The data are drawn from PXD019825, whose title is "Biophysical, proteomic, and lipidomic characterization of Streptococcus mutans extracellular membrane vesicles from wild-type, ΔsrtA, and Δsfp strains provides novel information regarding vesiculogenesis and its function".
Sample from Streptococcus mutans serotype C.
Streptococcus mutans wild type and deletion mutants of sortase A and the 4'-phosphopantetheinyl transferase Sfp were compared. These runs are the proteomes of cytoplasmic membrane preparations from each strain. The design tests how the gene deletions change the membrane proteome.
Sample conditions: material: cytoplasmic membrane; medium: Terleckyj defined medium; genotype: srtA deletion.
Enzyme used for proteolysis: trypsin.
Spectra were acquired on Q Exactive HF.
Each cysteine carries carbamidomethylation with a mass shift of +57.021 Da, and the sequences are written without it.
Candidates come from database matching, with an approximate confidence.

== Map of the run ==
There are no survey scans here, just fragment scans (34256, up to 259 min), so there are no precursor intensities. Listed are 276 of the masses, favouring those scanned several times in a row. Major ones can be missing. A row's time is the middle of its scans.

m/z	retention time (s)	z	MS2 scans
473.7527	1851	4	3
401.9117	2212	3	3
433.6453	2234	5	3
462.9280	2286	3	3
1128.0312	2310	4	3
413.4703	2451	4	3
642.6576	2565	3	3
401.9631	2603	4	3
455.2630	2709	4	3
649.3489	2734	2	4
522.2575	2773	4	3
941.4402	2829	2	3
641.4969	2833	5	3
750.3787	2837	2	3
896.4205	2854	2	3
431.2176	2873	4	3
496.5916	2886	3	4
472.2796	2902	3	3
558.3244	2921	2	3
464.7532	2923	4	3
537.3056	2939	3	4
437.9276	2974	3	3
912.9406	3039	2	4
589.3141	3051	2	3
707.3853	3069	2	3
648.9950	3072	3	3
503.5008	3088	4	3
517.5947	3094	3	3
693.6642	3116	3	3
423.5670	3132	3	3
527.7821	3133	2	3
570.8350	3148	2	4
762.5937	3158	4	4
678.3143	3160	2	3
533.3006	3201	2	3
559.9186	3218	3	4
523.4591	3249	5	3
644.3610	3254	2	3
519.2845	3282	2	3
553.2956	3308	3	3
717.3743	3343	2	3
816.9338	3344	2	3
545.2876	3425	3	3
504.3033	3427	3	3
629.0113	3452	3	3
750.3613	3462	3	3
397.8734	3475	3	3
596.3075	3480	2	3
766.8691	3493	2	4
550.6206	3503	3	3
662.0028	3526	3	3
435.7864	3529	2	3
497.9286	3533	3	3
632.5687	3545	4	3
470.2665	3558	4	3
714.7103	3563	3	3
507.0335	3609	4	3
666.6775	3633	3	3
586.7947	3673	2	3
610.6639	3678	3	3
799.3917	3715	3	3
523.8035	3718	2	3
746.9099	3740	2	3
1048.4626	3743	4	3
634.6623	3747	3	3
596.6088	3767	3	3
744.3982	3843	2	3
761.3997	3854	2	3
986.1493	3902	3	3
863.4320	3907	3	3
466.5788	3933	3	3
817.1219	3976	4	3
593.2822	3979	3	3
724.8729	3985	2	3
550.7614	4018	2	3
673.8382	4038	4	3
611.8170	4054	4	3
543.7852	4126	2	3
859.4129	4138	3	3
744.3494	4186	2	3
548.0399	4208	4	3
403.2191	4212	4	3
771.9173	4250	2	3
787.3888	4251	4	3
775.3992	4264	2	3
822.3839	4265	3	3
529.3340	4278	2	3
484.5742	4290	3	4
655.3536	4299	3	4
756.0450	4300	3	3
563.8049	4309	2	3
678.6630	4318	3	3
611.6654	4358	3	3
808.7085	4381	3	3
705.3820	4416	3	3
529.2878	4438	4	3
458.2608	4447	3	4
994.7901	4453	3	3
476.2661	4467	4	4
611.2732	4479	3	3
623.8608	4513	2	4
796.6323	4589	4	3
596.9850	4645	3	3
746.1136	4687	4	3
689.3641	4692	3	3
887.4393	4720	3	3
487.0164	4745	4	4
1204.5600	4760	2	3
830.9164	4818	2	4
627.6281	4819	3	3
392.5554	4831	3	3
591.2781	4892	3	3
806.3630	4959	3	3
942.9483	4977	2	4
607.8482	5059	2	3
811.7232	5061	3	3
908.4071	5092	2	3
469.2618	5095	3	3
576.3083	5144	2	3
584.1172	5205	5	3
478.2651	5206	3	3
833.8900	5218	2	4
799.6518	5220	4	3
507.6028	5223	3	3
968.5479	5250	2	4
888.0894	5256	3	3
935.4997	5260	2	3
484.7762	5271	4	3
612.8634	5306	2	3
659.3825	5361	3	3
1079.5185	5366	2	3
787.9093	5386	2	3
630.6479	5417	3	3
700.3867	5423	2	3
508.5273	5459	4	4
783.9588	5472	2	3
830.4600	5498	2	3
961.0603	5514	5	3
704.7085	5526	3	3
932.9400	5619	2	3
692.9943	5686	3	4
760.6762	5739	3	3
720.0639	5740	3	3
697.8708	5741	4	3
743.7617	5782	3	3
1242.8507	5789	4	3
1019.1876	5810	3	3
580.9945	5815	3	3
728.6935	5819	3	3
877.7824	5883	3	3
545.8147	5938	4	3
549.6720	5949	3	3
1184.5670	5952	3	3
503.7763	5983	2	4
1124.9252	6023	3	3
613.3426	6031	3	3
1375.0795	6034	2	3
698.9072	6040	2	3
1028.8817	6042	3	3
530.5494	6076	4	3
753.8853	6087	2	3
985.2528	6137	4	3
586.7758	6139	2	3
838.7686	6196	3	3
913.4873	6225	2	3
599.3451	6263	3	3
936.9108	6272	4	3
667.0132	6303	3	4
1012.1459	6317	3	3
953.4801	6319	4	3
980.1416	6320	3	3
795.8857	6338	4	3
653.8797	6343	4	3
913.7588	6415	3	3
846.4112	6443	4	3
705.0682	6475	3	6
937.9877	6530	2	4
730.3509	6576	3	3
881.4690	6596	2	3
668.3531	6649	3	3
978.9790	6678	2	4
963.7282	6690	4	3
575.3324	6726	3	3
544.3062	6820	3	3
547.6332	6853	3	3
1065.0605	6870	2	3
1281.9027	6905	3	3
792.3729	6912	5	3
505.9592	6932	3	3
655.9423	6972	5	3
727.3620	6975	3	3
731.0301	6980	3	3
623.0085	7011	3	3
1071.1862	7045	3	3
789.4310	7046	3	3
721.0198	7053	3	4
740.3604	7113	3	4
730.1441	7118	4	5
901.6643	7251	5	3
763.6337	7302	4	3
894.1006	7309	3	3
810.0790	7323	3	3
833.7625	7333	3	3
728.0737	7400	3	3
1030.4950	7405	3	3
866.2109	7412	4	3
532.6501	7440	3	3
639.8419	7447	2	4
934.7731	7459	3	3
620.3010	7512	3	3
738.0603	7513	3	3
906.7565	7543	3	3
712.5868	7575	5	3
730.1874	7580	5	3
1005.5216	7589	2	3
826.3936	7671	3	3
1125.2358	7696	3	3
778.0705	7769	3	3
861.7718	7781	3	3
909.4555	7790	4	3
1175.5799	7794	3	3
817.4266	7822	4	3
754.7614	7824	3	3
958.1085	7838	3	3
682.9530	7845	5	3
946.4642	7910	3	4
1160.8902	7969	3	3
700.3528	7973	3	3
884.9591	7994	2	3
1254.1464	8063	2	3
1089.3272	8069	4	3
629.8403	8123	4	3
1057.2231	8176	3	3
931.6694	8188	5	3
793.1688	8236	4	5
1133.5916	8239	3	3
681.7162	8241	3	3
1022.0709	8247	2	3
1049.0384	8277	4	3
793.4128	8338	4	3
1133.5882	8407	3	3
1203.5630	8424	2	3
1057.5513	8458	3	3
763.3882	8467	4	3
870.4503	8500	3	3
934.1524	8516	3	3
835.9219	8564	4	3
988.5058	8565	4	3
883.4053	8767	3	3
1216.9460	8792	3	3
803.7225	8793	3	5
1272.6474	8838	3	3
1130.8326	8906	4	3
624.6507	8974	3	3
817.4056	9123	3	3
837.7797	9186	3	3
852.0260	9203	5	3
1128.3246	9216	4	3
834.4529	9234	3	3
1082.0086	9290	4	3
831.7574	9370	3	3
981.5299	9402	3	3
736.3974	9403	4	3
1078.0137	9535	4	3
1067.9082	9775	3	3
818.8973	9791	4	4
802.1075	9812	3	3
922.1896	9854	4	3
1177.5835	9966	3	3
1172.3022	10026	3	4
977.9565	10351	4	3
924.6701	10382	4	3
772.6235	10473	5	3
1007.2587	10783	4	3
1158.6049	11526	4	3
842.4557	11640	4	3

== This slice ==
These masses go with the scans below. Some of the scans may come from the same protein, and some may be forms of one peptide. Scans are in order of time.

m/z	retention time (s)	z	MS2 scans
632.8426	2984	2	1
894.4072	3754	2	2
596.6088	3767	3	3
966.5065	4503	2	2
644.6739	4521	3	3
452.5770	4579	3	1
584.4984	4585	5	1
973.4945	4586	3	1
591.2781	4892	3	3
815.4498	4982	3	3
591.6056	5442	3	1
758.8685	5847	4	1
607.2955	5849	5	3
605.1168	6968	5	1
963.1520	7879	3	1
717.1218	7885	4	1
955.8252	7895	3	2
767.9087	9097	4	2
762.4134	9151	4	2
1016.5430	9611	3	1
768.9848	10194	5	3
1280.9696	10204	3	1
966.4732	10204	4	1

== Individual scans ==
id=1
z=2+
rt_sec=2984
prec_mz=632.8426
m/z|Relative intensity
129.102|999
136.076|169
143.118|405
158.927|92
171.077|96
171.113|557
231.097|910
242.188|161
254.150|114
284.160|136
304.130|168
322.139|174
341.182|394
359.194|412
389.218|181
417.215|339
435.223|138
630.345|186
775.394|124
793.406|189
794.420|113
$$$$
Peak identities:
| m/z | ion |
|---|---|
| 136.076 | immonium Y |
| 143.118 | a_2 |
| 171.113 | b_2 |
| 231.097 | y_2 |
| 242.188 | int. IK |
| 254.150 | b_3-H2O |
| 304.130 | int. YGT-H2O |
| 322.139 | int. YGT |
| 341.182 | b_4-H2O |
| 359.194 | b_4 |
| 435.223 | int. IYGT |
| 630.345 | y_6 |
| 775.394 | b_8-H2O |
| 793.406 | b_8 |
Proposed peptide: VATSIYGTIKPD - 90%
Source protein: Aldehyde-alcohol dehydrogenase (adhE, A0AAX1K2M4)

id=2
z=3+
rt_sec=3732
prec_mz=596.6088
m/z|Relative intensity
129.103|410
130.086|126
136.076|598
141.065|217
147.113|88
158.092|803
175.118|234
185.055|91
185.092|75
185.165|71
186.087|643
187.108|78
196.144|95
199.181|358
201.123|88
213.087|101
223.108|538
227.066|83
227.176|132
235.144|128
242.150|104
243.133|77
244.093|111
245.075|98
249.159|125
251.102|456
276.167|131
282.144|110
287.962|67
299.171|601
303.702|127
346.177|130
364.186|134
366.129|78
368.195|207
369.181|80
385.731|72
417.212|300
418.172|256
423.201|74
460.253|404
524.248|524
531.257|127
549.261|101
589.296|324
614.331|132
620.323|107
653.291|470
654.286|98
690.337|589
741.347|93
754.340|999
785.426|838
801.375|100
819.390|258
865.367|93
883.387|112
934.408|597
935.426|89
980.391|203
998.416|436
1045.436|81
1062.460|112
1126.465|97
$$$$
Peak identities:
| m/z | ion |
|---|---|
| 136.076 | immonium Y |
| 158.092 | a_2 |
| 175.118 | y_1 |
| 186.087 | b_2 |
| 201.123 | int. IS |
| 223.108 | int. SY-CO |
| 227.066 | int. DE-H2O |
| 242.150 | int. LQ |
| 244.093 | int. QD |
| 245.075 | int. DE |
| 251.102 | int. SY |
| 276.167 | y_2 |
| 282.144 | b_3-NH3 |
| 299.171 | b_3 |
| 346.177 | int. ISY-H2O |
| 364.186 | int. ISY |
| 368.195 | b_4-H2O |
| 369.181 | b_4-NH3 |
| 423.201 | y_3 |
| 460.253 | y_4-CH4SO |
| 524.248 | y_4 |
| 531.257 | b_5-H2O |
| 549.261 | b_5 |
| 589.296 | y_5-CH4SO |
| 653.291 | y_5 |
| 690.337 | y_6-CH4SO |
| 754.340 | y_6 |
| 865.367 | y_7-H2O |
| 883.387 | y_7 |
| 934.408 | y_8-CH4SO |
| 980.391 | y_8-H2O |
| 998.416 | y_8 |
| 1126.465 | y_9 |
Proposed peptide: NAISYLQDETETM[+15.9949]TR - 99%
Source protein: Aldehyde-alcohol dehydrogenase (adhE, A0AAX1K2M4)

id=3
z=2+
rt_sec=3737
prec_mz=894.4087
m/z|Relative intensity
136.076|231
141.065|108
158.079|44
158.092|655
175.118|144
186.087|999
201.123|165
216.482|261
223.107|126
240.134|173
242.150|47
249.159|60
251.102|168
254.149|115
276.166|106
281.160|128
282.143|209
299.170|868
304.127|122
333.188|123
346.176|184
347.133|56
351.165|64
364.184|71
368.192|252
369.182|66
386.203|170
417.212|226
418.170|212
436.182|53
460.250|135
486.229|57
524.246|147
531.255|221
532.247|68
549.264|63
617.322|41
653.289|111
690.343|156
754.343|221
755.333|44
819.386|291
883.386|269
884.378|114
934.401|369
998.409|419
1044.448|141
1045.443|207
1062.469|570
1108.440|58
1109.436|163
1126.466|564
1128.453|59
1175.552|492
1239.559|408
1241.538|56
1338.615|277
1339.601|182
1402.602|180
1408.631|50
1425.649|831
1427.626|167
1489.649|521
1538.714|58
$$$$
The same neutral mass as scan 2, in a different charge state and at about the same time. Shared peaks include that scan's y_1, y_2, y_4, y_5, y_6, y_7, y_8 and y_9.
Peak identities:
| m/z | ion |
|---|---|
| 136.076 | immonium Y |
| 158.092 | a_2 |
| 175.118 | y_1 |
| 186.087 | b_2 |
| 201.123 | int. IS |
| 223.107 | int. SY-CO |
| 242.150 | int. LQ |
| 251.102 | int. SY |
| 276.166 | y_2 |
| 281.160 | b_3-H2O |
| 282.143 | b_3-NH3 |
| 299.170 | b_3 |
| 346.176 | int. ISY-H2O |
| 364.184 | int. ISY |
| 368.192 | b_4-H2O |
| 369.182 | b_4-NH3 |
| 386.203 | b_4 |
| 460.250 | y_4-CH4SO |
| 524.246 | y_4 |
| 531.255 | b_5-H2O |
| 549.264 | b_5 |
| 653.289 | y_5 |
| 690.343 | y_6-CH4SO |
| 754.343 | y_6 |
| 819.386 | y_7-CH4SO |
| 883.386 | y_7 |
| 998.409 | y_8 |
| 1062.469 | y_9-CH4SO |
| 1109.436 | y_9-NH3 |
| 1126.466 | y_9 |
| 1175.552 | y_10-CH4SO |
| 1239.559 | y_10 |
| 1338.615 | y_11-CH4SO |
| 1402.602 | y_11 |
| 1425.649 | y_12-CH4SO |
| 1489.649 | y_12 |
Proposed peptide: NAISYLQDETETM[+15.9949]TR - 99%
Source protein: Aldehyde-alcohol dehydrogenase (adhE, A0AAX1K2M4)

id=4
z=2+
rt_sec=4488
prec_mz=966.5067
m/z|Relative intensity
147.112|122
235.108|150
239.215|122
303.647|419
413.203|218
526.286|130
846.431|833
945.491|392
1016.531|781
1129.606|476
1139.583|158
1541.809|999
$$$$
Peak identities:
| m/z | ion |
|---|---|
| 147.112 | y_1 |
| 235.108 | a_2 |
| 413.203 | int. PDTV |
| 526.286 | int. PDTVI |
| 846.431 | y_10 |
| 945.491 | y_11 |
| 1016.531 | y_12 |
| 1129.606 | y_13 |
| 1541.809 | y_17 |
Proposed peptide: DFKPDTVIAVGGGSALDAAK - 90%
Source protein: Aldehyde-alcohol dehydrogenase (adhE, A0AAX1K2M4)

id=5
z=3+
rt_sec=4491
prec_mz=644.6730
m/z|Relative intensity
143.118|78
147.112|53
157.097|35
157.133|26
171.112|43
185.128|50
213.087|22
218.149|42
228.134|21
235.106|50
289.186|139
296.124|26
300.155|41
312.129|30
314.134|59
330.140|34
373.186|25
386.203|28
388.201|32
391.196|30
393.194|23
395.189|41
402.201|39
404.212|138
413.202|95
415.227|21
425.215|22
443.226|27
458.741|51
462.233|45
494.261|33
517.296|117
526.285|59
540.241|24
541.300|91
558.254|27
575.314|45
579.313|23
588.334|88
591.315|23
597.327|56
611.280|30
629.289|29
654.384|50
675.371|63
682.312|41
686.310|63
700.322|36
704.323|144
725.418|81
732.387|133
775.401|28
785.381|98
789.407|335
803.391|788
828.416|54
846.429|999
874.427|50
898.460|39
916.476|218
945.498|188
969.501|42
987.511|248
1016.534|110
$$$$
The same neutral mass as scan 4, at another charge and at about the same time. The peaks in common include scan 4's y_1, y_10, y_11 and y_12.
Peak identities:
| m/z | ion |
|---|---|
| 143.118 | int. AV-CO |
| 147.112 | y_1 |
| 157.097 | int. VG |
| 157.133 | int. IA-CO |
| 171.112 | int. AV |
| 185.128 | int. IA |
| 213.087 | int. PD |
| 218.149 | y_2 |
| 228.134 | int. AVG |
| 235.106 | a_2 |
| 289.186 | y_3 |
| 296.124 | int. PDT-H2O |
| 300.155 | int. ALD |
| 314.134 | int. PDT |
| 373.186 | b_3-H2O |
| 386.203 | y_4-H2O |
| 391.196 | b_3 |
| 393.194 | b_7-H2O++ |
| 402.201 | b_7++ |
| 404.212 | y_4 |
| 413.202 | int. PDTV |
| 458.741 | b_8++ |
| 494.261 | b_9++ |
| 517.296 | y_5 |
| 526.285 | int. PDTVI |
| 588.334 | y_6 |
| 597.327 | int. PDTVIA |
| 675.371 | y_7 |
| 686.310 | b_6-H2O |
| 704.323 | b_6 |
| 732.387 | y_8 |
| 775.401 | a_7 |
| 785.381 | b_7-H2O |
| 789.407 | y_9 |
| 803.391 | b_7 |
| 828.416 | y_10-H2O |
| 846.429 | y_10 |
| 898.460 | b_8-H2O |
| 916.476 | b_8 |
| 945.498 | y_11 |
| 969.501 | b_9-H2O |
| 987.511 | b_9 |
| 1016.534 | y_12 |
Proposed peptide: DFKPDTVIAVGGGSALDAAK - 99%
Source protein: Aldehyde-alcohol dehydrogenase (adhE, A0AAX1K2M4)

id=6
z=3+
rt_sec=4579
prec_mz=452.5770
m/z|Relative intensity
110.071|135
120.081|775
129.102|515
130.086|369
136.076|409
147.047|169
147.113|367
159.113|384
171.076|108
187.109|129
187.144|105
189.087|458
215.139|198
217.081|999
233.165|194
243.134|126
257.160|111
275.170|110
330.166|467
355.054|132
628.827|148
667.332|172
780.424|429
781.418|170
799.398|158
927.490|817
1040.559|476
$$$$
Peak identities:
| m/z | ion |
|---|---|
| 120.081 | immonium F |
| 129.102 | y_1-H2O |
| 130.086 | y_1-NH3 |
| 147.113 | y_1 |
| 159.113 | a_2 |
| 187.109 | b_2 |
| 189.087 | int. SE-CO |
| 215.139 | int. EL-CO |
| 217.081 | int. SE |
| 243.134 | int. EL |
| 257.160 | y_2-H2O |
| 275.170 | y_2 |
| 330.166 | int. SEL |
| 628.827 | y_10++ |
| 667.332 | y_5 |
| 780.424 | y_6 |
| 927.490 | y_7 |
| 1040.559 | y_8 |
Proposed peptide: VSELFLELQQK, carrying a sodium ion in place of a proton (+21.982 Da) at an undetermined site - 90%
Source protein: Aldehyde-alcohol dehydrogenase (adhE, A0AAX1K2M4)

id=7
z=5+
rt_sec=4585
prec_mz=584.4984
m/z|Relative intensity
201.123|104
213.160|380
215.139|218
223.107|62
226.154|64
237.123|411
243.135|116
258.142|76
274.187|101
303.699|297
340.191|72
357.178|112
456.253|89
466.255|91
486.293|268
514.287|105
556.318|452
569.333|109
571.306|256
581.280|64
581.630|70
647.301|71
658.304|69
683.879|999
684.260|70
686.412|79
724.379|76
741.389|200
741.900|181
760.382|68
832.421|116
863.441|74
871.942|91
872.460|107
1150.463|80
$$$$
Peak identities:
| m/z | ion |
|---|---|
| 213.160 | b_2 |
| 215.139 | int. TL |
| 226.154 | int. PK |
| 243.135 | int. IE |
| 357.178 | int. IEN |
| 456.253 | y_12+++ |
| 514.287 | y_9++ |
| 569.333 | b_5 |
| 571.306 | y_10++ |
| 581.630 | y_15+++ |
| 683.879 | y_12++ |
| 741.389 | y_13++ |
| 863.441 | y_15-NH3++ |
| 871.942 | y_15++ |
Proposed peptide: LVIENLEDSYNFDPKNPTLRGEQAR - 90%
Source protein: Aldehyde-alcohol dehydrogenase (adhE, A0AAX1K2M4)

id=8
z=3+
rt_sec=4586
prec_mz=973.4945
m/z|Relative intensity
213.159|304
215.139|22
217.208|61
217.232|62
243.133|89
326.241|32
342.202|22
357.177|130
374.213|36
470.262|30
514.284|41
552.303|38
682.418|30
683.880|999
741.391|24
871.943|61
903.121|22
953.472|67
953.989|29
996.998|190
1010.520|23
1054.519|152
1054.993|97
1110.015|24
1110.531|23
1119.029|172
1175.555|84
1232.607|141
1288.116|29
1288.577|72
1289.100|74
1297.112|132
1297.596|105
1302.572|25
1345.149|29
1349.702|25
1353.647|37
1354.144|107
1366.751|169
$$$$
The same neutral mass as scan 7, in a different charge state and at about the same time. The peaks in common include that scan's b_2, y_9++, y_12++, y_13++ and y_15++.
Peak identities:
| m/z | ion |
|---|---|
| 213.159 | b_2 |
| 215.139 | int. TL |
| 243.133 | int. IE |
| 326.241 | b_3 |
| 342.202 | int. VIE |
| 357.177 | int. IEN |
| 374.213 | y_3 |
| 470.262 | int. IENL |
| 514.284 | y_9++ |
| 552.303 | b_5-NH3 |
| 682.418 | b_6 |
| 683.880 | y_12++ |
| 741.391 | y_13++ |
| 871.943 | y_15++ |
| 953.472 | y_16++ |
| 996.998 | y_17++ |
| 1010.520 | y_9-NH3 |
| 1054.519 | y_18++ |
| 1110.015 | y_19-H2O++ |
| 1110.531 | y_19-NH3++ |
| 1119.029 | y_19++ |
| 1175.555 | y_20++ |
| 1232.607 | y_21++ |
| 1288.116 | y_22-H2O++ |
| 1297.112 | y_22++ |
| 1345.149 | y_23-NH3++ |
| 1349.702 | y_12-NH3 |
| 1353.647 | y_23++ |
| 1354.144 | y_23++ isotope |
| 1366.751 | y_12 |
Proposed peptide: LVIENLEDSYNFDPKNPTLRGEQAR - 99%
Source protein: Aldehyde-alcohol dehydrogenase (adhE, A0AAX1K2M4)

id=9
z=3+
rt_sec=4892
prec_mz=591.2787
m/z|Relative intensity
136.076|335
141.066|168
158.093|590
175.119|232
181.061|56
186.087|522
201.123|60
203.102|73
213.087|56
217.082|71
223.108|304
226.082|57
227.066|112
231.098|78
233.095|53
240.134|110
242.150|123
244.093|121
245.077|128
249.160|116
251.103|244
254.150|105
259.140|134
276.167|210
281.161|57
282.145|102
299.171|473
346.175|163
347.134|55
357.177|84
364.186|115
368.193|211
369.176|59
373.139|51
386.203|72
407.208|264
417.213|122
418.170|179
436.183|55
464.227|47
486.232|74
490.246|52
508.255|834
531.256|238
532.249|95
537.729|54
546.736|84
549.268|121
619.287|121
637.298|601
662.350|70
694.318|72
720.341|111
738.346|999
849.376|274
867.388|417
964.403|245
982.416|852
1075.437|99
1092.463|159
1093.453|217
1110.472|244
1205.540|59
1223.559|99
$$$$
Compared with scan 3, this peptide measures about 15.99 Da lighter. The peaks in common include scan 3's b_2, b_3, b_4, b_5, y_1 and y_2. Shifted by that mass: that scan's y_4 to 508.255, y_5 to 637.298, y_6 to 738.346, y_7 to 867.388, y_8 to 982.416.
Peak identities:
| m/z | ion |
|---|---|
| 136.076 | immonium Y |
| 158.093 | a_2 |
| 175.119 | y_1 |
| 186.087 | b_2 |
| 201.123 | int. IS |
| 203.102 | int. ET-CO |
| 213.087 | int. ET-H2O |
| 217.082 | int. DE-CO |
| 223.108 | int. SY-CO |
| 227.066 | int. DE-H2O |
| 231.098 | int. ET |
| 233.095 | int. TM |
| 242.150 | int. LQ |
| 244.093 | int. QD |
| 245.077 | int. DE |
| 251.103 | int. SY |
| 259.140 | y_2-NH3 |
| 276.167 | y_2 |
| 281.161 | b_3-H2O |
| 282.145 | b_3-NH3 |
| 299.171 | b_3 |
| 346.175 | int. ISY-H2O |
| 357.177 | int. LQD |
| 364.186 | int. ISY |
| 368.193 | b_4-H2O |
| 369.176 | b_4-NH3 |
| 373.139 | int. QDE |
| 386.203 | b_4 |
| 407.208 | y_3 |
| 490.246 | y_4-H2O |
| 508.255 | y_4 |
| 531.256 | b_5-H2O |
| 546.736 | y_9-H2O++ |
| 549.268 | b_5 |
| 619.287 | y_5-H2O |
| 637.298 | y_5 |
| 662.350 | b_6 |
| 720.341 | y_6-H2O |
| 738.346 | y_6 |
| 849.376 | y_7-H2O |
| 867.388 | y_7 |
| 964.403 | y_8-H2O |
| 982.416 | y_8 |
| 1092.463 | y_9-H2O |
| 1093.453 | y_9-NH3 |
| 1110.472 | y_9 |
| 1205.540 | y_10-H2O |
| 1223.559 | y_10 |
Proposed peptide: NAISYLQDETETMTR - 99%
Source protein: Aldehyde-alcohol dehydrogenase (adhE, A0AAX1K2M4)

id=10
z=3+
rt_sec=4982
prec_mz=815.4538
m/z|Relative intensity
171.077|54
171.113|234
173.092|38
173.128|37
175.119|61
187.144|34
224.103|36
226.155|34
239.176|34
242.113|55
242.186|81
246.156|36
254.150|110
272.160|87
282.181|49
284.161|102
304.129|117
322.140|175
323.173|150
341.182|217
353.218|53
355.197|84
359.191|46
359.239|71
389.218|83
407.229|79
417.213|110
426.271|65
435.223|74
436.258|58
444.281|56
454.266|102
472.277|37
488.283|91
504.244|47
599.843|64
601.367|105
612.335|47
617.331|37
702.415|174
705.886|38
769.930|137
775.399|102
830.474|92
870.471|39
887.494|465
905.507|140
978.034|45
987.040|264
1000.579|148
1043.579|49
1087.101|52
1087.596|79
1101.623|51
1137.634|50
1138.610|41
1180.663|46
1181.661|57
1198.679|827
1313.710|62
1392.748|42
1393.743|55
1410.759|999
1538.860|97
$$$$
Against scan 1, this peptide measures about 1179.67 Da heavier. Recurring here: that scan's b_2 and b_4. Shifted by that mass: scan 1's y_2 to 1410.759 (y_13 here).
Peak identities:
| m/z | ion |
|---|---|
| 171.113 | b_2 |
| 173.092 | int. AT |
| 175.119 | y_1 |
| 226.155 | int. KP |
| 242.186 | int. IK |
| 246.156 | y_2 |
| 254.150 | b_3-H2O |
| 272.160 | b_3 |
| 304.129 | int. YGT-H2O |
| 322.140 | int. YGT |
| 341.182 | b_4-H2O |
| 359.191 | b_4 |
| 359.239 | y_3 |
| 407.229 | y_7-NH3++ |
| 435.223 | int. IYGT |
| 444.281 | a_5 |
| 454.266 | b_5-H2O |
| 472.277 | b_5 |
| 488.283 | y_4 |
| 599.843 | y_11++ |
| 601.367 | y_5 |
| 617.331 | b_6-H2O |
| 702.415 | y_6 |
| 705.886 | y_13++ |
| 769.930 | y_14++ |
| 775.399 | b_8-H2O |
| 830.474 | y_7 |
| 870.471 | y_8-NH3 |
| 887.494 | y_8 |
| 905.507 | y_17++ |
| 978.034 | y_18-H2O++ |
| 987.040 | y_18++ |
| 1000.579 | y_9 |
| 1043.579 | y_19++ |
| 1087.101 | y_20++ |
| 1087.596 | y_20++ isotope |
| 1101.623 | y_10 |
| 1180.663 | y_11-H2O |
| 1181.661 | y_11-NH3 |
| 1198.679 | y_11 |
| 1313.710 | y_12 |
| 1392.748 | y_13-H2O |
| 1393.743 | y_13-NH3 |
| 1410.759 | y_13 |
| 1538.860 | y_14 |
Proposed peptide: VATSIYGTIKPDPTLGQTIEIAR - 99%
Source protein: Aldehyde-alcohol dehydrogenase (adhE, A0AAX1K2M4)

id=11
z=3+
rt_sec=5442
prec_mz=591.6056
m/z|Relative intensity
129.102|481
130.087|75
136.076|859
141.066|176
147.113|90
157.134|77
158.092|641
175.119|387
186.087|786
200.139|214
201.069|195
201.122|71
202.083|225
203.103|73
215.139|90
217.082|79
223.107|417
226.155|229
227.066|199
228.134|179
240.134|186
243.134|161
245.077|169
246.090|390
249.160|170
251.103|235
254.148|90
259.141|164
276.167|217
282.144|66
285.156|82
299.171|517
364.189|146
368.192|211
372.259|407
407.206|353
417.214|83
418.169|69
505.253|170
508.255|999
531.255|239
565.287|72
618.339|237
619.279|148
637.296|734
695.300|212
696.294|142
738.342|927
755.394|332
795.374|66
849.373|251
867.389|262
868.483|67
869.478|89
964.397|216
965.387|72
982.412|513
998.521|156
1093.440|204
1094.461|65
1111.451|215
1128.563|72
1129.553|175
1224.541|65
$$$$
Relative to scan 9, this peptide measures about 0.98 Da heavier. Recurring here: that scan's y_1, y_2, y_3, y_4, y_5, y_6, y_7 and y_8. Shifted by that mass: scan 9's y_9 to 1111.451, y_10 to 1224.541.
Peak identities:
| m/z | ion |
|---|---|
| 136.076 | immonium Y |
| 158.092 | a_2 |
| 175.119 | y_1 |
| 186.087 | b_2 |
| 201.122 | int. IS |
| 215.139 | int. LQ[+0.9840]-CO |
| 217.082 | int. Q[+0.9840]D-CO |
| 223.107 | int. SY-CO |
| 243.134 | int. LQ[+0.9840] |
| 245.077 | int. Q[+0.9840]D |
| 251.103 | int. SY |
| 259.141 | y_2-NH3 |
| 276.167 | y_2 |
| 282.144 | b_3-NH3 |
| 299.171 | b_3 |
| 364.189 | int. ISY |
| 368.192 | b_4-H2O |
| 407.206 | y_3 |
| 508.255 | y_4 |
| 531.255 | b_5-H2O |
| 637.296 | y_5 |
| 738.342 | y_6 |
| 849.373 | y_7-H2O |
| 867.389 | y_7 |
| 964.397 | y_8-H2O |
| 965.387 | y_8-NH3 |
| 982.412 | y_8 |
| 1093.440 | y_9-H2O |
| 1111.451 | y_9 |
| 1224.541 | y_10 |
Proposed peptide: NAISYLQ[+0.9840]DETETMTR - 95%
Source protein: Aldehyde-alcohol dehydrogenase (adhE, A0AAX1K2M4)

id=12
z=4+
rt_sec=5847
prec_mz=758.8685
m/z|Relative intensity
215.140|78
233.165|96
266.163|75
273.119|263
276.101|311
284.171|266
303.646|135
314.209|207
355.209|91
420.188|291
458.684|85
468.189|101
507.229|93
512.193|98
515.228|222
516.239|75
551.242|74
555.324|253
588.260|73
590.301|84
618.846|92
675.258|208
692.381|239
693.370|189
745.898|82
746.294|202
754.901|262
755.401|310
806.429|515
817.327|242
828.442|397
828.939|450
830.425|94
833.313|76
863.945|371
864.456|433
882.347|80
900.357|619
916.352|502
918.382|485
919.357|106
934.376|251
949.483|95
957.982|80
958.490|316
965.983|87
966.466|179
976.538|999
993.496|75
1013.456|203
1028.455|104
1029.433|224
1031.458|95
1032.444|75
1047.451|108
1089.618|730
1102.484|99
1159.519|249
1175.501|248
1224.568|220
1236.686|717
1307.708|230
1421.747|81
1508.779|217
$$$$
Peak identities:
| m/z | ion |
|---|---|
| 215.140 | int. TL |
| 266.163 | y_2-H2O |
| 273.119 | int. SNA |
| 276.101 | int. AGM[+15.9949] |
| 284.171 | y_2 |
| 355.209 | y_3 |
| 420.188 | int. AFSN |
| 507.229 | b_9-H2O++ |
| 512.193 | b_4 |
| 516.239 | b_9++ |
| 555.324 | y_5 |
| 618.846 | y_11++ |
| 675.258 | b_5 |
| 692.381 | y_6 |
| 745.898 | y_14-H2O++ |
| 746.294 | b_6 |
| 754.901 | y_14++ |
| 755.401 | y_14++ isotope |
| 806.429 | y_7 |
| 817.327 | b_7 |
| 828.442 | y_15++ |
| 828.939 | y_15++ isotope |
| 863.945 | y_16++ |
| 900.357 | b_8-H2O |
| 918.382 | b_8 |
| 965.983 | y_18++ |
| 976.538 | y_9 |
| 1013.456 | b_9-H2O |
| 1031.458 | b_9 |
| 1089.618 | y_10 |
| 1102.484 | b_10 |
| 1159.519 | b_11 |
| 1236.686 | y_11 |
| 1307.708 | y_12 |
| 1421.747 | y_13 |
| 1508.779 | y_14 |
Proposed peptide: ENMHYAATLAGM[+15.9949]AFSNAFLGINHSLAHK - 99%
Source protein: Aldehyde-alcohol dehydrogenase (adhE, A0AAX1K2M4)

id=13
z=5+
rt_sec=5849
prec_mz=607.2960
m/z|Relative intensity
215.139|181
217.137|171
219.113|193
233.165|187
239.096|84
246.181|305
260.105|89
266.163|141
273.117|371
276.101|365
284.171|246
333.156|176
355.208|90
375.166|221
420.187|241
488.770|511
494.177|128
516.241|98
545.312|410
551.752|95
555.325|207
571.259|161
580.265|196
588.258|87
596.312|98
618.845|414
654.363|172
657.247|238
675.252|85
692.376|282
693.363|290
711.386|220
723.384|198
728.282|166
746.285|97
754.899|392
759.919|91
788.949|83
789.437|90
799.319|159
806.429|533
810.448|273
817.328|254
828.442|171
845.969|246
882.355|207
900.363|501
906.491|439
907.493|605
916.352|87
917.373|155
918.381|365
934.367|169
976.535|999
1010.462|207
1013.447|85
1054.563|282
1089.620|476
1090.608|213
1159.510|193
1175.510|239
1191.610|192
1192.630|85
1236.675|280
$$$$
Same neutral mass as scan 12, in a different charge state and at about the same time. Recurring here: that scan's y_6, y_7, y_9, y_10, y_11, y_11++, y_14++ and y_15++.
Peak identities:
| m/z | ion |
|---|---|
| 215.139 | int. TL |
| 219.113 | int. AF |
| 273.117 | int. SNA |
| 276.101 | int. AGM[+15.9949] |
| 284.171 | y_2 |
| 333.156 | int. NAF |
| 355.208 | y_3 |
| 420.187 | int. AFSN |
| 488.770 | y_9++ |
| 494.177 | b_4-H2O |
| 516.241 | b_9++ |
| 545.312 | y_10++ |
| 551.752 | b_10++ |
| 555.325 | y_5 |
| 571.259 | b_11-H2O++ |
| 580.265 | b_11++ |
| 618.845 | y_11++ |
| 654.363 | y_12++ |
| 657.247 | b_5-H2O |
| 675.252 | b_5 |
| 692.376 | y_6 |
| 711.386 | y_13++ |
| 728.282 | b_6-H2O |
| 746.285 | b_6 |
| 754.899 | y_14++ |
| 799.319 | b_7-H2O |
| 806.429 | y_7 |
| 817.328 | b_7 |
| 828.442 | y_15++ |
| 900.363 | b_8-H2O |
| 918.381 | b_8 |
| 976.535 | y_9 |
| 1013.447 | b_9-H2O |
| 1089.620 | y_10 |
| 1159.510 | b_11 |
| 1236.675 | y_11 |
Proposed peptide: ENMHYAATLAGM[+15.9949]AFSNAFLGINHSLAHK - 99%
Source protein: Aldehyde-alcohol dehydrogenase (adhE, A0AAX1K2M4)

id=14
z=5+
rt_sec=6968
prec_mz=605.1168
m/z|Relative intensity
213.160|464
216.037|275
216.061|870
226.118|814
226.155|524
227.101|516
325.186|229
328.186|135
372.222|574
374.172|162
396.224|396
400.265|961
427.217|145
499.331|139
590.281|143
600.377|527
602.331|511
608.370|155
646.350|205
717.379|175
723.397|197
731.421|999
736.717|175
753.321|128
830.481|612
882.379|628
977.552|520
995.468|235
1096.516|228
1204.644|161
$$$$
Peak identities:
| m/z | ion |
|---|---|
| 213.160 | int. IV |
| 226.118 | int. PQ |
| 226.155 | int. PK |
| 227.101 | int. PE |
| 325.186 | int. PQV |
| 328.186 | int. IVD |
| 374.172 | int. PEF |
| 396.224 | int. PQVA |
| 400.265 | y_3 |
| 427.217 | int. PLTD |
| 499.331 | y_4 |
| 590.281 | b_5 |
| 600.377 | y_5 |
| 602.331 | y_10++ |
| 608.370 | int. PQVAIV |
| 731.421 | y_6 |
| 830.481 | y_7 |
| 882.379 | b_7 |
| 977.552 | y_8 |
| 995.468 | b_8 |
| 1096.516 | b_9 |
Proposed peptide: YPLTDYELTPQVAIVDPEFVMTVPKR - 90%
Source protein: Aldehyde-alcohol dehydrogenase (adhE, A0AAX1K2M4)

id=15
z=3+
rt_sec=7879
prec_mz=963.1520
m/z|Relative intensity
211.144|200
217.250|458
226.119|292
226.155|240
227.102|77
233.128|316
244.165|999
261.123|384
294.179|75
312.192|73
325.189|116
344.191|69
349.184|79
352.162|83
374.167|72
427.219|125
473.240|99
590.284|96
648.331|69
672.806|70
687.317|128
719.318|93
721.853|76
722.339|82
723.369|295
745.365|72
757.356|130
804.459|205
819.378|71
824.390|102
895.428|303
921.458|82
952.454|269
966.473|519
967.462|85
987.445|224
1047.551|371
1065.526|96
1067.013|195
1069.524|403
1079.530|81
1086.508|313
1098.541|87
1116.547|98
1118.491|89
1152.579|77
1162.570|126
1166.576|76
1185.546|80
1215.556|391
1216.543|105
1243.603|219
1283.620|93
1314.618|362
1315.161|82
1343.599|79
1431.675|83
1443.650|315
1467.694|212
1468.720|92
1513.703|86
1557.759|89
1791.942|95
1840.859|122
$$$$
Peak identities:
| m/z | ion |
|---|---|
| 226.155 | y_2-H2O |
| 233.128 | a_2 |
| 244.165 | y_2 |
| 261.123 | b_2 |
| 294.179 | int. PLT-H2O |
| 312.192 | int. PLT |
| 374.167 | int. PEF |
| 427.219 | int. PLTD |
| 473.240 | int. PEFV |
| 590.284 | b_5 |
| 1047.551 | y_9 |
| 1118.491 | b_9 |
| 1162.570 | y_10 |
| 1215.556 | b_10 |
| 1343.599 | b_11 |
| 1513.703 | b_13 |
Proposed peptide: YPLTDYELTPQVAIVDPEFVMTVPK plus a sodium ion in place of a proton (+21.982 Da), site not determined - 40%
Source protein: Aldehyde-alcohol dehydrogenase (adhE, A0AAX1K2M4), if the peptide is right

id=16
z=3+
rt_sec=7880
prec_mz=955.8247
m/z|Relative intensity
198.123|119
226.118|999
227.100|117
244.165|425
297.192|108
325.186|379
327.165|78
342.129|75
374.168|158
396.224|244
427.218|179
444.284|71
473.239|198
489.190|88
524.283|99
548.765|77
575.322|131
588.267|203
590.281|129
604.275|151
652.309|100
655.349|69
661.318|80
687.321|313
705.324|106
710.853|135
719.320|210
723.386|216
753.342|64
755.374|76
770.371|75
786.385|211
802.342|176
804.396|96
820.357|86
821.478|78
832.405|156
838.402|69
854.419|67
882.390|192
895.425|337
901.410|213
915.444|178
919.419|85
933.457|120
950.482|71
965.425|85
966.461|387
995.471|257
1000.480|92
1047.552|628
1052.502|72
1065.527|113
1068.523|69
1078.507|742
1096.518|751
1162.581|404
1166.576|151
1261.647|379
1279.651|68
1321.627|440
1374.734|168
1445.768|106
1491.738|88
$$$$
Relative to scan 14, the neutral mass is about 156.10 Da lighter. Recurring here: that scan's b_5, b_7, b_8 and b_9. Moved by the same mass, divided by the ion's charge: that scan's y_3 to 244.165 (y_2 here), y_5 to 444.284 (y_4 here), y_6 to 575.322 (y_5 here), y_10++ to 524.283 (y_9++ here).
Peak identities:
| m/z | ion |
|---|---|
| 198.123 | int. PQ-CO |
| 226.118 | int. PQ |
| 227.100 | int. PE |
| 244.165 | y_2 |
| 325.186 | int. PQV |
| 327.165 | int. TPQ |
| 342.129 | int. DPE |
| 374.168 | int. PEF |
| 396.224 | int. PQVA |
| 427.218 | int. PLTD |
| 444.284 | y_4 |
| 473.239 | int. PEFV |
| 524.283 | y_9++ |
| 575.322 | y_5 |
| 590.281 | b_5 |
| 604.275 | int. PEFVM |
| 705.324 | int. PEFVMT |
| 719.320 | int. PLTDYE |
| 723.386 | y_13++ |
| 753.342 | b_6 |
| 882.390 | b_7 |
| 995.471 | b_8 |
| 1047.552 | y_9 |
| 1068.523 | a_9 |
| 1078.507 | b_9-H2O |
| 1096.518 | b_9 |
| 1162.581 | y_10 |
| 1261.647 | y_11 |
| 1321.627 | b_11 |
| 1374.734 | y_12 |
| 1445.768 | y_13 |
| 1491.738 | b_13 |
Proposed peptide: YPLTDYELTPQVAIVDPEFVMTVPK - 98%
Source protein: Aldehyde-alcohol dehydrogenase (adhE, A0AAX1K2M4)

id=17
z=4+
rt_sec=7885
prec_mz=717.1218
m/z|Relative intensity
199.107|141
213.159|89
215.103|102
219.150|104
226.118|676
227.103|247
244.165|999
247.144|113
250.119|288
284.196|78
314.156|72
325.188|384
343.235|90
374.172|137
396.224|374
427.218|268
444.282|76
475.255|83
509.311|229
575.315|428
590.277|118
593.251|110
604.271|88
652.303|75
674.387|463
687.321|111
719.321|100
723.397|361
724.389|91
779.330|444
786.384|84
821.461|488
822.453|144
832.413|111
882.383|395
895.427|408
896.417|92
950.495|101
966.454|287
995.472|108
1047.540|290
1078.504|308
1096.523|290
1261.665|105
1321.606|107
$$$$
The same neutral mass as scan 16, in a different charge state and at about the same time. The peaks in common include that scan's b_9, b_11, y_2, y_4, y_5, y_9, y_11 and y_13++.
Peak identities:
| m/z | ion |
|---|---|
| 199.107 | int. TP |
| 213.159 | int. IV |
| 215.103 | int. VD |
| 219.150 | int. FV-CO |
| 226.118 | int. PQ |
| 227.103 | int. PE |
| 244.165 | y_2 |
| 247.144 | int. FV |
| 284.196 | int. VAI |
| 325.188 | int. PQV |
| 343.235 | y_3 |
| 374.172 | int. PEF |
| 396.224 | int. PQVA |
| 427.218 | int. PLTD |
| 444.282 | y_4 |
| 475.255 | b_4 |
| 509.311 | int. PQVAI |
| 575.315 | y_5 |
| 590.277 | b_5 |
| 674.387 | y_6 |
| 719.321 | int. PLTDYE |
| 723.397 | y_13++ |
| 821.461 | y_7 |
| 882.383 | b_7 |
| 950.495 | y_8 |
| 995.472 | b_8 |
| 1047.540 | y_9 |
| 1078.504 | b_9-H2O |
| 1096.523 | b_9 |
| 1261.665 | y_11 |
| 1321.606 | b_11 |
Proposed peptide: YPLTDYELTPQVAIVDPEFVMTVPK - 99%
Source protein: Aldehyde-alcohol dehydrogenase (adhE, A0AAX1K2M4)

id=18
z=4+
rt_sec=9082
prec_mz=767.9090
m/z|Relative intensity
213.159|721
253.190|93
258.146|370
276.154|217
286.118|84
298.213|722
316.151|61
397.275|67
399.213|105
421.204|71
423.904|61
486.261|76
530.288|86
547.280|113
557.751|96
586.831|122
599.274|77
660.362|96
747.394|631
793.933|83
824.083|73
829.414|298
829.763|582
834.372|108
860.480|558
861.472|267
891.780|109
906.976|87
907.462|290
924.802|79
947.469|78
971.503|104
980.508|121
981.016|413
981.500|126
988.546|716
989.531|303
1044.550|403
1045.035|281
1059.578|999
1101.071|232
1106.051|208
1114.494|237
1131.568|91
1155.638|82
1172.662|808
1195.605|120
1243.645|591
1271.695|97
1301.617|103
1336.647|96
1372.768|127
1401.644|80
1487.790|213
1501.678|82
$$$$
Peak identities: -
Proposed peptide: no peptide assigned

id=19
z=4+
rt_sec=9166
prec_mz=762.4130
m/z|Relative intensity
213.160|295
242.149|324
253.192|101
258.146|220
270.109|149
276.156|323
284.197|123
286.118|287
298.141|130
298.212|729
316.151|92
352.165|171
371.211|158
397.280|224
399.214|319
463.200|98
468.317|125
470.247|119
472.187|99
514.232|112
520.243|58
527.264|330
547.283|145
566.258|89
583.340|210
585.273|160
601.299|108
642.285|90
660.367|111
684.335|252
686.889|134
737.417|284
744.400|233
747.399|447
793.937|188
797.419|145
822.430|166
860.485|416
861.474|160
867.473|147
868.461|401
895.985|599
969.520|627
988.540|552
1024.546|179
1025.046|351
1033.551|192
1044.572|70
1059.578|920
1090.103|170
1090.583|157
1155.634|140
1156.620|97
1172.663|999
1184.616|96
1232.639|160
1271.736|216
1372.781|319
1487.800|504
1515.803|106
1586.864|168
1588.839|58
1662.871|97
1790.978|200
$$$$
Peak identities:
| m/z | ion |
|---|---|
| 213.160 | int. IV |
| 242.149 | int. LQ |
| 258.146 | y_2-H2O |
| 270.109 | int. DPG |
| 276.156 | y_2 |
| 284.197 | int. IVA |
| 298.141 | int. VDT-H2O |
| 298.212 | b_3 |
| 316.151 | int. VDT |
| 352.165 | int. FGF |
| 397.280 | b_4 |
| 468.317 | b_5 |
| 527.264 | int. PGMLQ |
| 547.283 | y_4 |
| 583.340 | b_6 |
| 660.367 | y_5 |
| 686.889 | y_12++ |
| 737.417 | b_8 |
| 744.400 | y_13++ |
| 747.399 | y_6 |
| 793.937 | y_14++ |
| 860.485 | y_7 |
| 867.473 | y_15++ |
| 868.461 | b_9 |
| 895.985 | y_16++ |
| 969.520 | y_17++ |
| 988.540 | y_8 |
| 1024.546 | y_18-H2O++ |
| 1025.046 | y_18-NH3++ |
| 1033.551 | y_18++ |
| 1059.578 | y_9 |
| 1090.103 | y_19++ |
| 1172.663 | y_10 |
| 1232.639 | y_22++ |
| 1271.736 | y_11 |
| 1372.781 | y_12 |
| 1487.800 | y_13 |
| 1586.864 | y_14 |
| 1790.978 | y_16 |
Proposed peptide: AIIVADPGMLQFGFVDTVLAQLSLRDEK - 99%
Source protein: Aldehyde-alcohol dehydrogenase (adhE, A0AAX1K2M4)

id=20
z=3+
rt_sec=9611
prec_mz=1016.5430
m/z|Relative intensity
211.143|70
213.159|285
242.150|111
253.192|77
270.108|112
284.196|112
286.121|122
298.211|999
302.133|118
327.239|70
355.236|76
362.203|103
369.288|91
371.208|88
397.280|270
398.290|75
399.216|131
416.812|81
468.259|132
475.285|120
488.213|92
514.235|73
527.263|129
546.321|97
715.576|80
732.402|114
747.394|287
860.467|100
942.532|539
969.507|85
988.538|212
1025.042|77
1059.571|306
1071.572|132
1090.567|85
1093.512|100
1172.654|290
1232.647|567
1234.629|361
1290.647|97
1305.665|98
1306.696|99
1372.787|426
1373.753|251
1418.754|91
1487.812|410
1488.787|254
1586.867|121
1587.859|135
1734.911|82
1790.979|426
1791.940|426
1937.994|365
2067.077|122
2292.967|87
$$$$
Peak identities:
| m/z | ion |
|---|---|
| 213.159 | int. IV |
| 242.150 | int. LQ |
| 270.108 | int. DPG |
| 284.196 | int. IVA |
| 286.121 | int. PGM |
| 298.211 | b_3 |
| 397.280 | b_4 |
| 527.263 | int. PGMLQ |
| 747.394 | y_6 |
| 860.467 | y_7 |
| 969.507 | y_17++ |
| 988.538 | y_8 |
| 1025.042 | y_18-NH3++ |
| 1059.571 | y_9 |
| 1172.654 | y_10 |
| 1232.647 | y_22++ |
| 1372.787 | y_12 |
| 1487.812 | y_13 |
| 1586.867 | y_14 |
| 1587.859 | y_14 isotope |
| 1790.979 | y_16 |
Proposed peptide: AIIVADPGMLQFGFVDTVLAQLSLRDEK via the M+1 peak - 50%; else AIIVADPGMLQ[+0.9840]FGFVDTVLAQLSLRDEK - 30%
Source protein: Aldehyde-alcohol dehydrogenase (adhE, A0AAX1K2M4), if the peptide is right

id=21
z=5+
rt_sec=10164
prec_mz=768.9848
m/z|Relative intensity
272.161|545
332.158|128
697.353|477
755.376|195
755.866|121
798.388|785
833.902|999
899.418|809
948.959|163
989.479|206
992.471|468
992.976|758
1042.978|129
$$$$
Peak identities:
| m/z | ion |
|---|---|
| 272.161 | b_3 |
| 697.353 | y_11++ |
| 798.388 | y_13++ |
| 833.902 | y_14++ |
| 899.418 | y_15++ |
| 948.959 | y_16++ |
| 989.479 | y_8 |
| 992.471 | y_17++ |
| 992.976 | y_17++ isotope |
Proposed peptide: TVALSGLDTLSHALESYVSVMASDFTRPWSMEAIR - 60%
Source protein: Aldehyde-alcohol dehydrogenase (adhE, A0AAX1K2M4), if the peptide is right

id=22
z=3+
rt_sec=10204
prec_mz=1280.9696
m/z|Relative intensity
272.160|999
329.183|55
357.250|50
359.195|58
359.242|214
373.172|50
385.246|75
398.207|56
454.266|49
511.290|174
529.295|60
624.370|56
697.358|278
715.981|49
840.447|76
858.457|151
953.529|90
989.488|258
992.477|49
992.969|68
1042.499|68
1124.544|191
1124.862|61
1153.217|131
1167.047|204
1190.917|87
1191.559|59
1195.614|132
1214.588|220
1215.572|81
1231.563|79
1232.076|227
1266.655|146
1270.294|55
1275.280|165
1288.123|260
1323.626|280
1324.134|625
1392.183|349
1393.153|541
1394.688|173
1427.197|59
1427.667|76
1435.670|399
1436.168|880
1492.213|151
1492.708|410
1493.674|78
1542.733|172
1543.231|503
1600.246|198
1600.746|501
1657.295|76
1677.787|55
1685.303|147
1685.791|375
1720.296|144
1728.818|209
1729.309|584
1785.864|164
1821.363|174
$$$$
Peak identities:
| m/z | ion |
|---|---|
| 272.160 | b_3 |
| 357.250 | a_4 |
| 359.242 | y_3 |
| 373.172 | int. SGLD |
| 385.246 | b_4 |
| 454.266 | b_5-H2O |
| 511.290 | b_6-H2O |
| 529.295 | b_6 |
| 624.370 | b_7-H2O |
| 697.358 | y_11++ |
| 840.447 | b_9-H2O |
| 858.457 | b_9 |
| 953.529 | b_10-H2O |
| 989.488 | y_8 |
| 992.477 | y_17++ |
| 1167.047 | y_20++ |
| 1195.614 | b_12 |
| 1215.572 | b_24-H2O++ |
| 1231.563 | y_21++ |
| 1266.655 | b_13 |
| 1275.280 | prec-NH3+++ |
| 1288.123 | y_22++ |
| 1323.626 | y_23++ |
| 1324.134 | y_23++ isotope |
| 1392.183 | y_24++ |
| 1427.197 | y_25-NH3++ |
| 1435.670 | y_25++ |
| 1436.168 | y_25++ isotope |
| 1492.213 | y_26++ |
| 1492.708 | y_26++ isotope |
| 1542.733 | y_27++ |
| 1543.231 | y_27++ isotope |
| 1600.246 | y_28++ |
| 1600.746 | y_28++ isotope |
| 1685.303 | y_30++ |
| 1685.791 | y_30++ isotope |
| 1720.296 | y_31-NH3++ |
| 1728.818 | y_31++ |
| 1729.309 | y_31++ isotope |
Proposed peptide: TVALSGLDTLSHALESYVSVMASDFTRPWSMEAIR - 99%
Source protein: Aldehyde-alcohol dehydrogenase (adhE, A0AAX1K2M4)

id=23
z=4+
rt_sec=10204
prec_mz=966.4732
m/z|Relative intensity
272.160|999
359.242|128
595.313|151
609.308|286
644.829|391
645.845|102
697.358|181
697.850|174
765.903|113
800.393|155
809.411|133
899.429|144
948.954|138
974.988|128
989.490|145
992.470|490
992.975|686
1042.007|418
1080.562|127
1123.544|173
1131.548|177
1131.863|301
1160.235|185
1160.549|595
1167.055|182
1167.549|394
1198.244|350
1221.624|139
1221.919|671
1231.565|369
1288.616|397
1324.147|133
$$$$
Peak identities:
| m/z | ion |
|---|---|
| 272.160 | b_3 |
| 359.242 | y_3 |
| 609.308 | b_12++ |
| 644.829 | b_13++ |
| 697.358 | y_11++ |
| 765.903 | b_15++ |
| 800.393 | b_16-H2O++ |
| 809.411 | b_16++ |
| 899.429 | y_15++ |
| 948.954 | y_16++ |
| 974.988 | b_19-H2O++ |
| 989.490 | y_8 |
| 992.470 | y_17++ |
| 992.975 | y_17++ isotope |
| 1042.007 | y_18++ |
| 1080.562 | b_11 |
| 1123.544 | y_19++ |
| 1160.235 | y_31+++ |
| 1167.055 | y_20++ |
| 1167.549 | y_20++ isotope |
| 1231.565 | y_21++ |
Proposed peptide: TVALSGLDTLSHALESYVSVMASDFTRPWSMEAIR with a sodium ion in place of a proton (+21.982 Da) (unlocalised) - 40%
Source protein: Aldehyde-alcohol dehydrogenase (adhE, A0AAX1K2M4), if the peptide is right

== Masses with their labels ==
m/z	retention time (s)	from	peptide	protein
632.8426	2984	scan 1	VATSIYGTIKPD	adhE
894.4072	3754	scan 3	NAISYLQDETETM[+15.9949]TR	adhE
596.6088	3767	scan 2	NAISYLQDETETM[+15.9949]TR	adhE
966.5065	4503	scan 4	DFKPDTVIAVGGGSALDAAK	adhE
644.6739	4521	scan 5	DFKPDTVIAVGGGSALDAAK	adhE
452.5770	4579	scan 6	VSELFLELQQK and a sodium ion in place of a proton (+21.982 Da), position not fixed by the fragments	adhE
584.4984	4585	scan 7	LVIENLEDSYNFDPKNPTLRGEQAR	adhE
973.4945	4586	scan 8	LVIENLEDSYNFDPKNPTLRGEQAR	adhE
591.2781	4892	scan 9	NAISYLQDETETMTR	adhE
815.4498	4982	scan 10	VATSIYGTIKPDPTLGQTIEIAR	adhE
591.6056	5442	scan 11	NAISYLQ[+0.9840]DETETMTR	adhE
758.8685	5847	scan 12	ENMHYAATLAGM[+15.9949]AFSNAFLGINHSLAHK	adhE
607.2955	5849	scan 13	ENMHYAATLAGM[+15.9949]AFSNAFLGINHSLAHK	adhE
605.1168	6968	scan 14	YPLTDYELTPQVAIVDPEFVMTVPKR	adhE
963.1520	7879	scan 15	YPLTDYELTPQVAIVDPEFVMTVPK + a sodium ion in place of a proton (+21.982 Da) (site open) (only a guess)	adhE, if the peptide is right
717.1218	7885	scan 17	YPLTDYELTPQVAIVDPEFVMTVPK	adhE
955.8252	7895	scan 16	YPLTDYELTPQVAIVDPEFVMTVPK	adhE
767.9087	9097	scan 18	unassigned	-
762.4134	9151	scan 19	AIIVADPGMLQFGFVDTVLAQLSLRDEK	adhE
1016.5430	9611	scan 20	AIIVADPGMLQFGFVDTVLAQLSLRDEK via the M+1 peak (only a guess)	adhE, if the peptide is right
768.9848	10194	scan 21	TVALSGLDTLSHALESYVSVMASDFTRPWSMEAIR (uncertain)	adhE, if the peptide is right
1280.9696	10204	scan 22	TVALSGLDTLSHALESYVSVMASDFTRPWSMEAIR	adhE
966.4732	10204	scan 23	TVALSGLDTLSHALESYVSVMASDFTRPWSMEAIR plus a sodium ion in place of a proton (+21.982 Da), site not determined (only a guess)	adhE, if the peptide is right

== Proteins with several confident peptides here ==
- Scans 1, 2, 3, 4, 5, 6, 7, 8, 9, 10, 11, 12, 13, 14, 16, 17, 19 and 22: 11 peptides of Aldehyde-alcohol dehydrogenase (adhE, A0AAX1K2M4). These scans cover residues 476-541, 545-564, 587-597 and 644-757 of its 889 residues. Scans 15, 20, 21 and 23 may belong here too.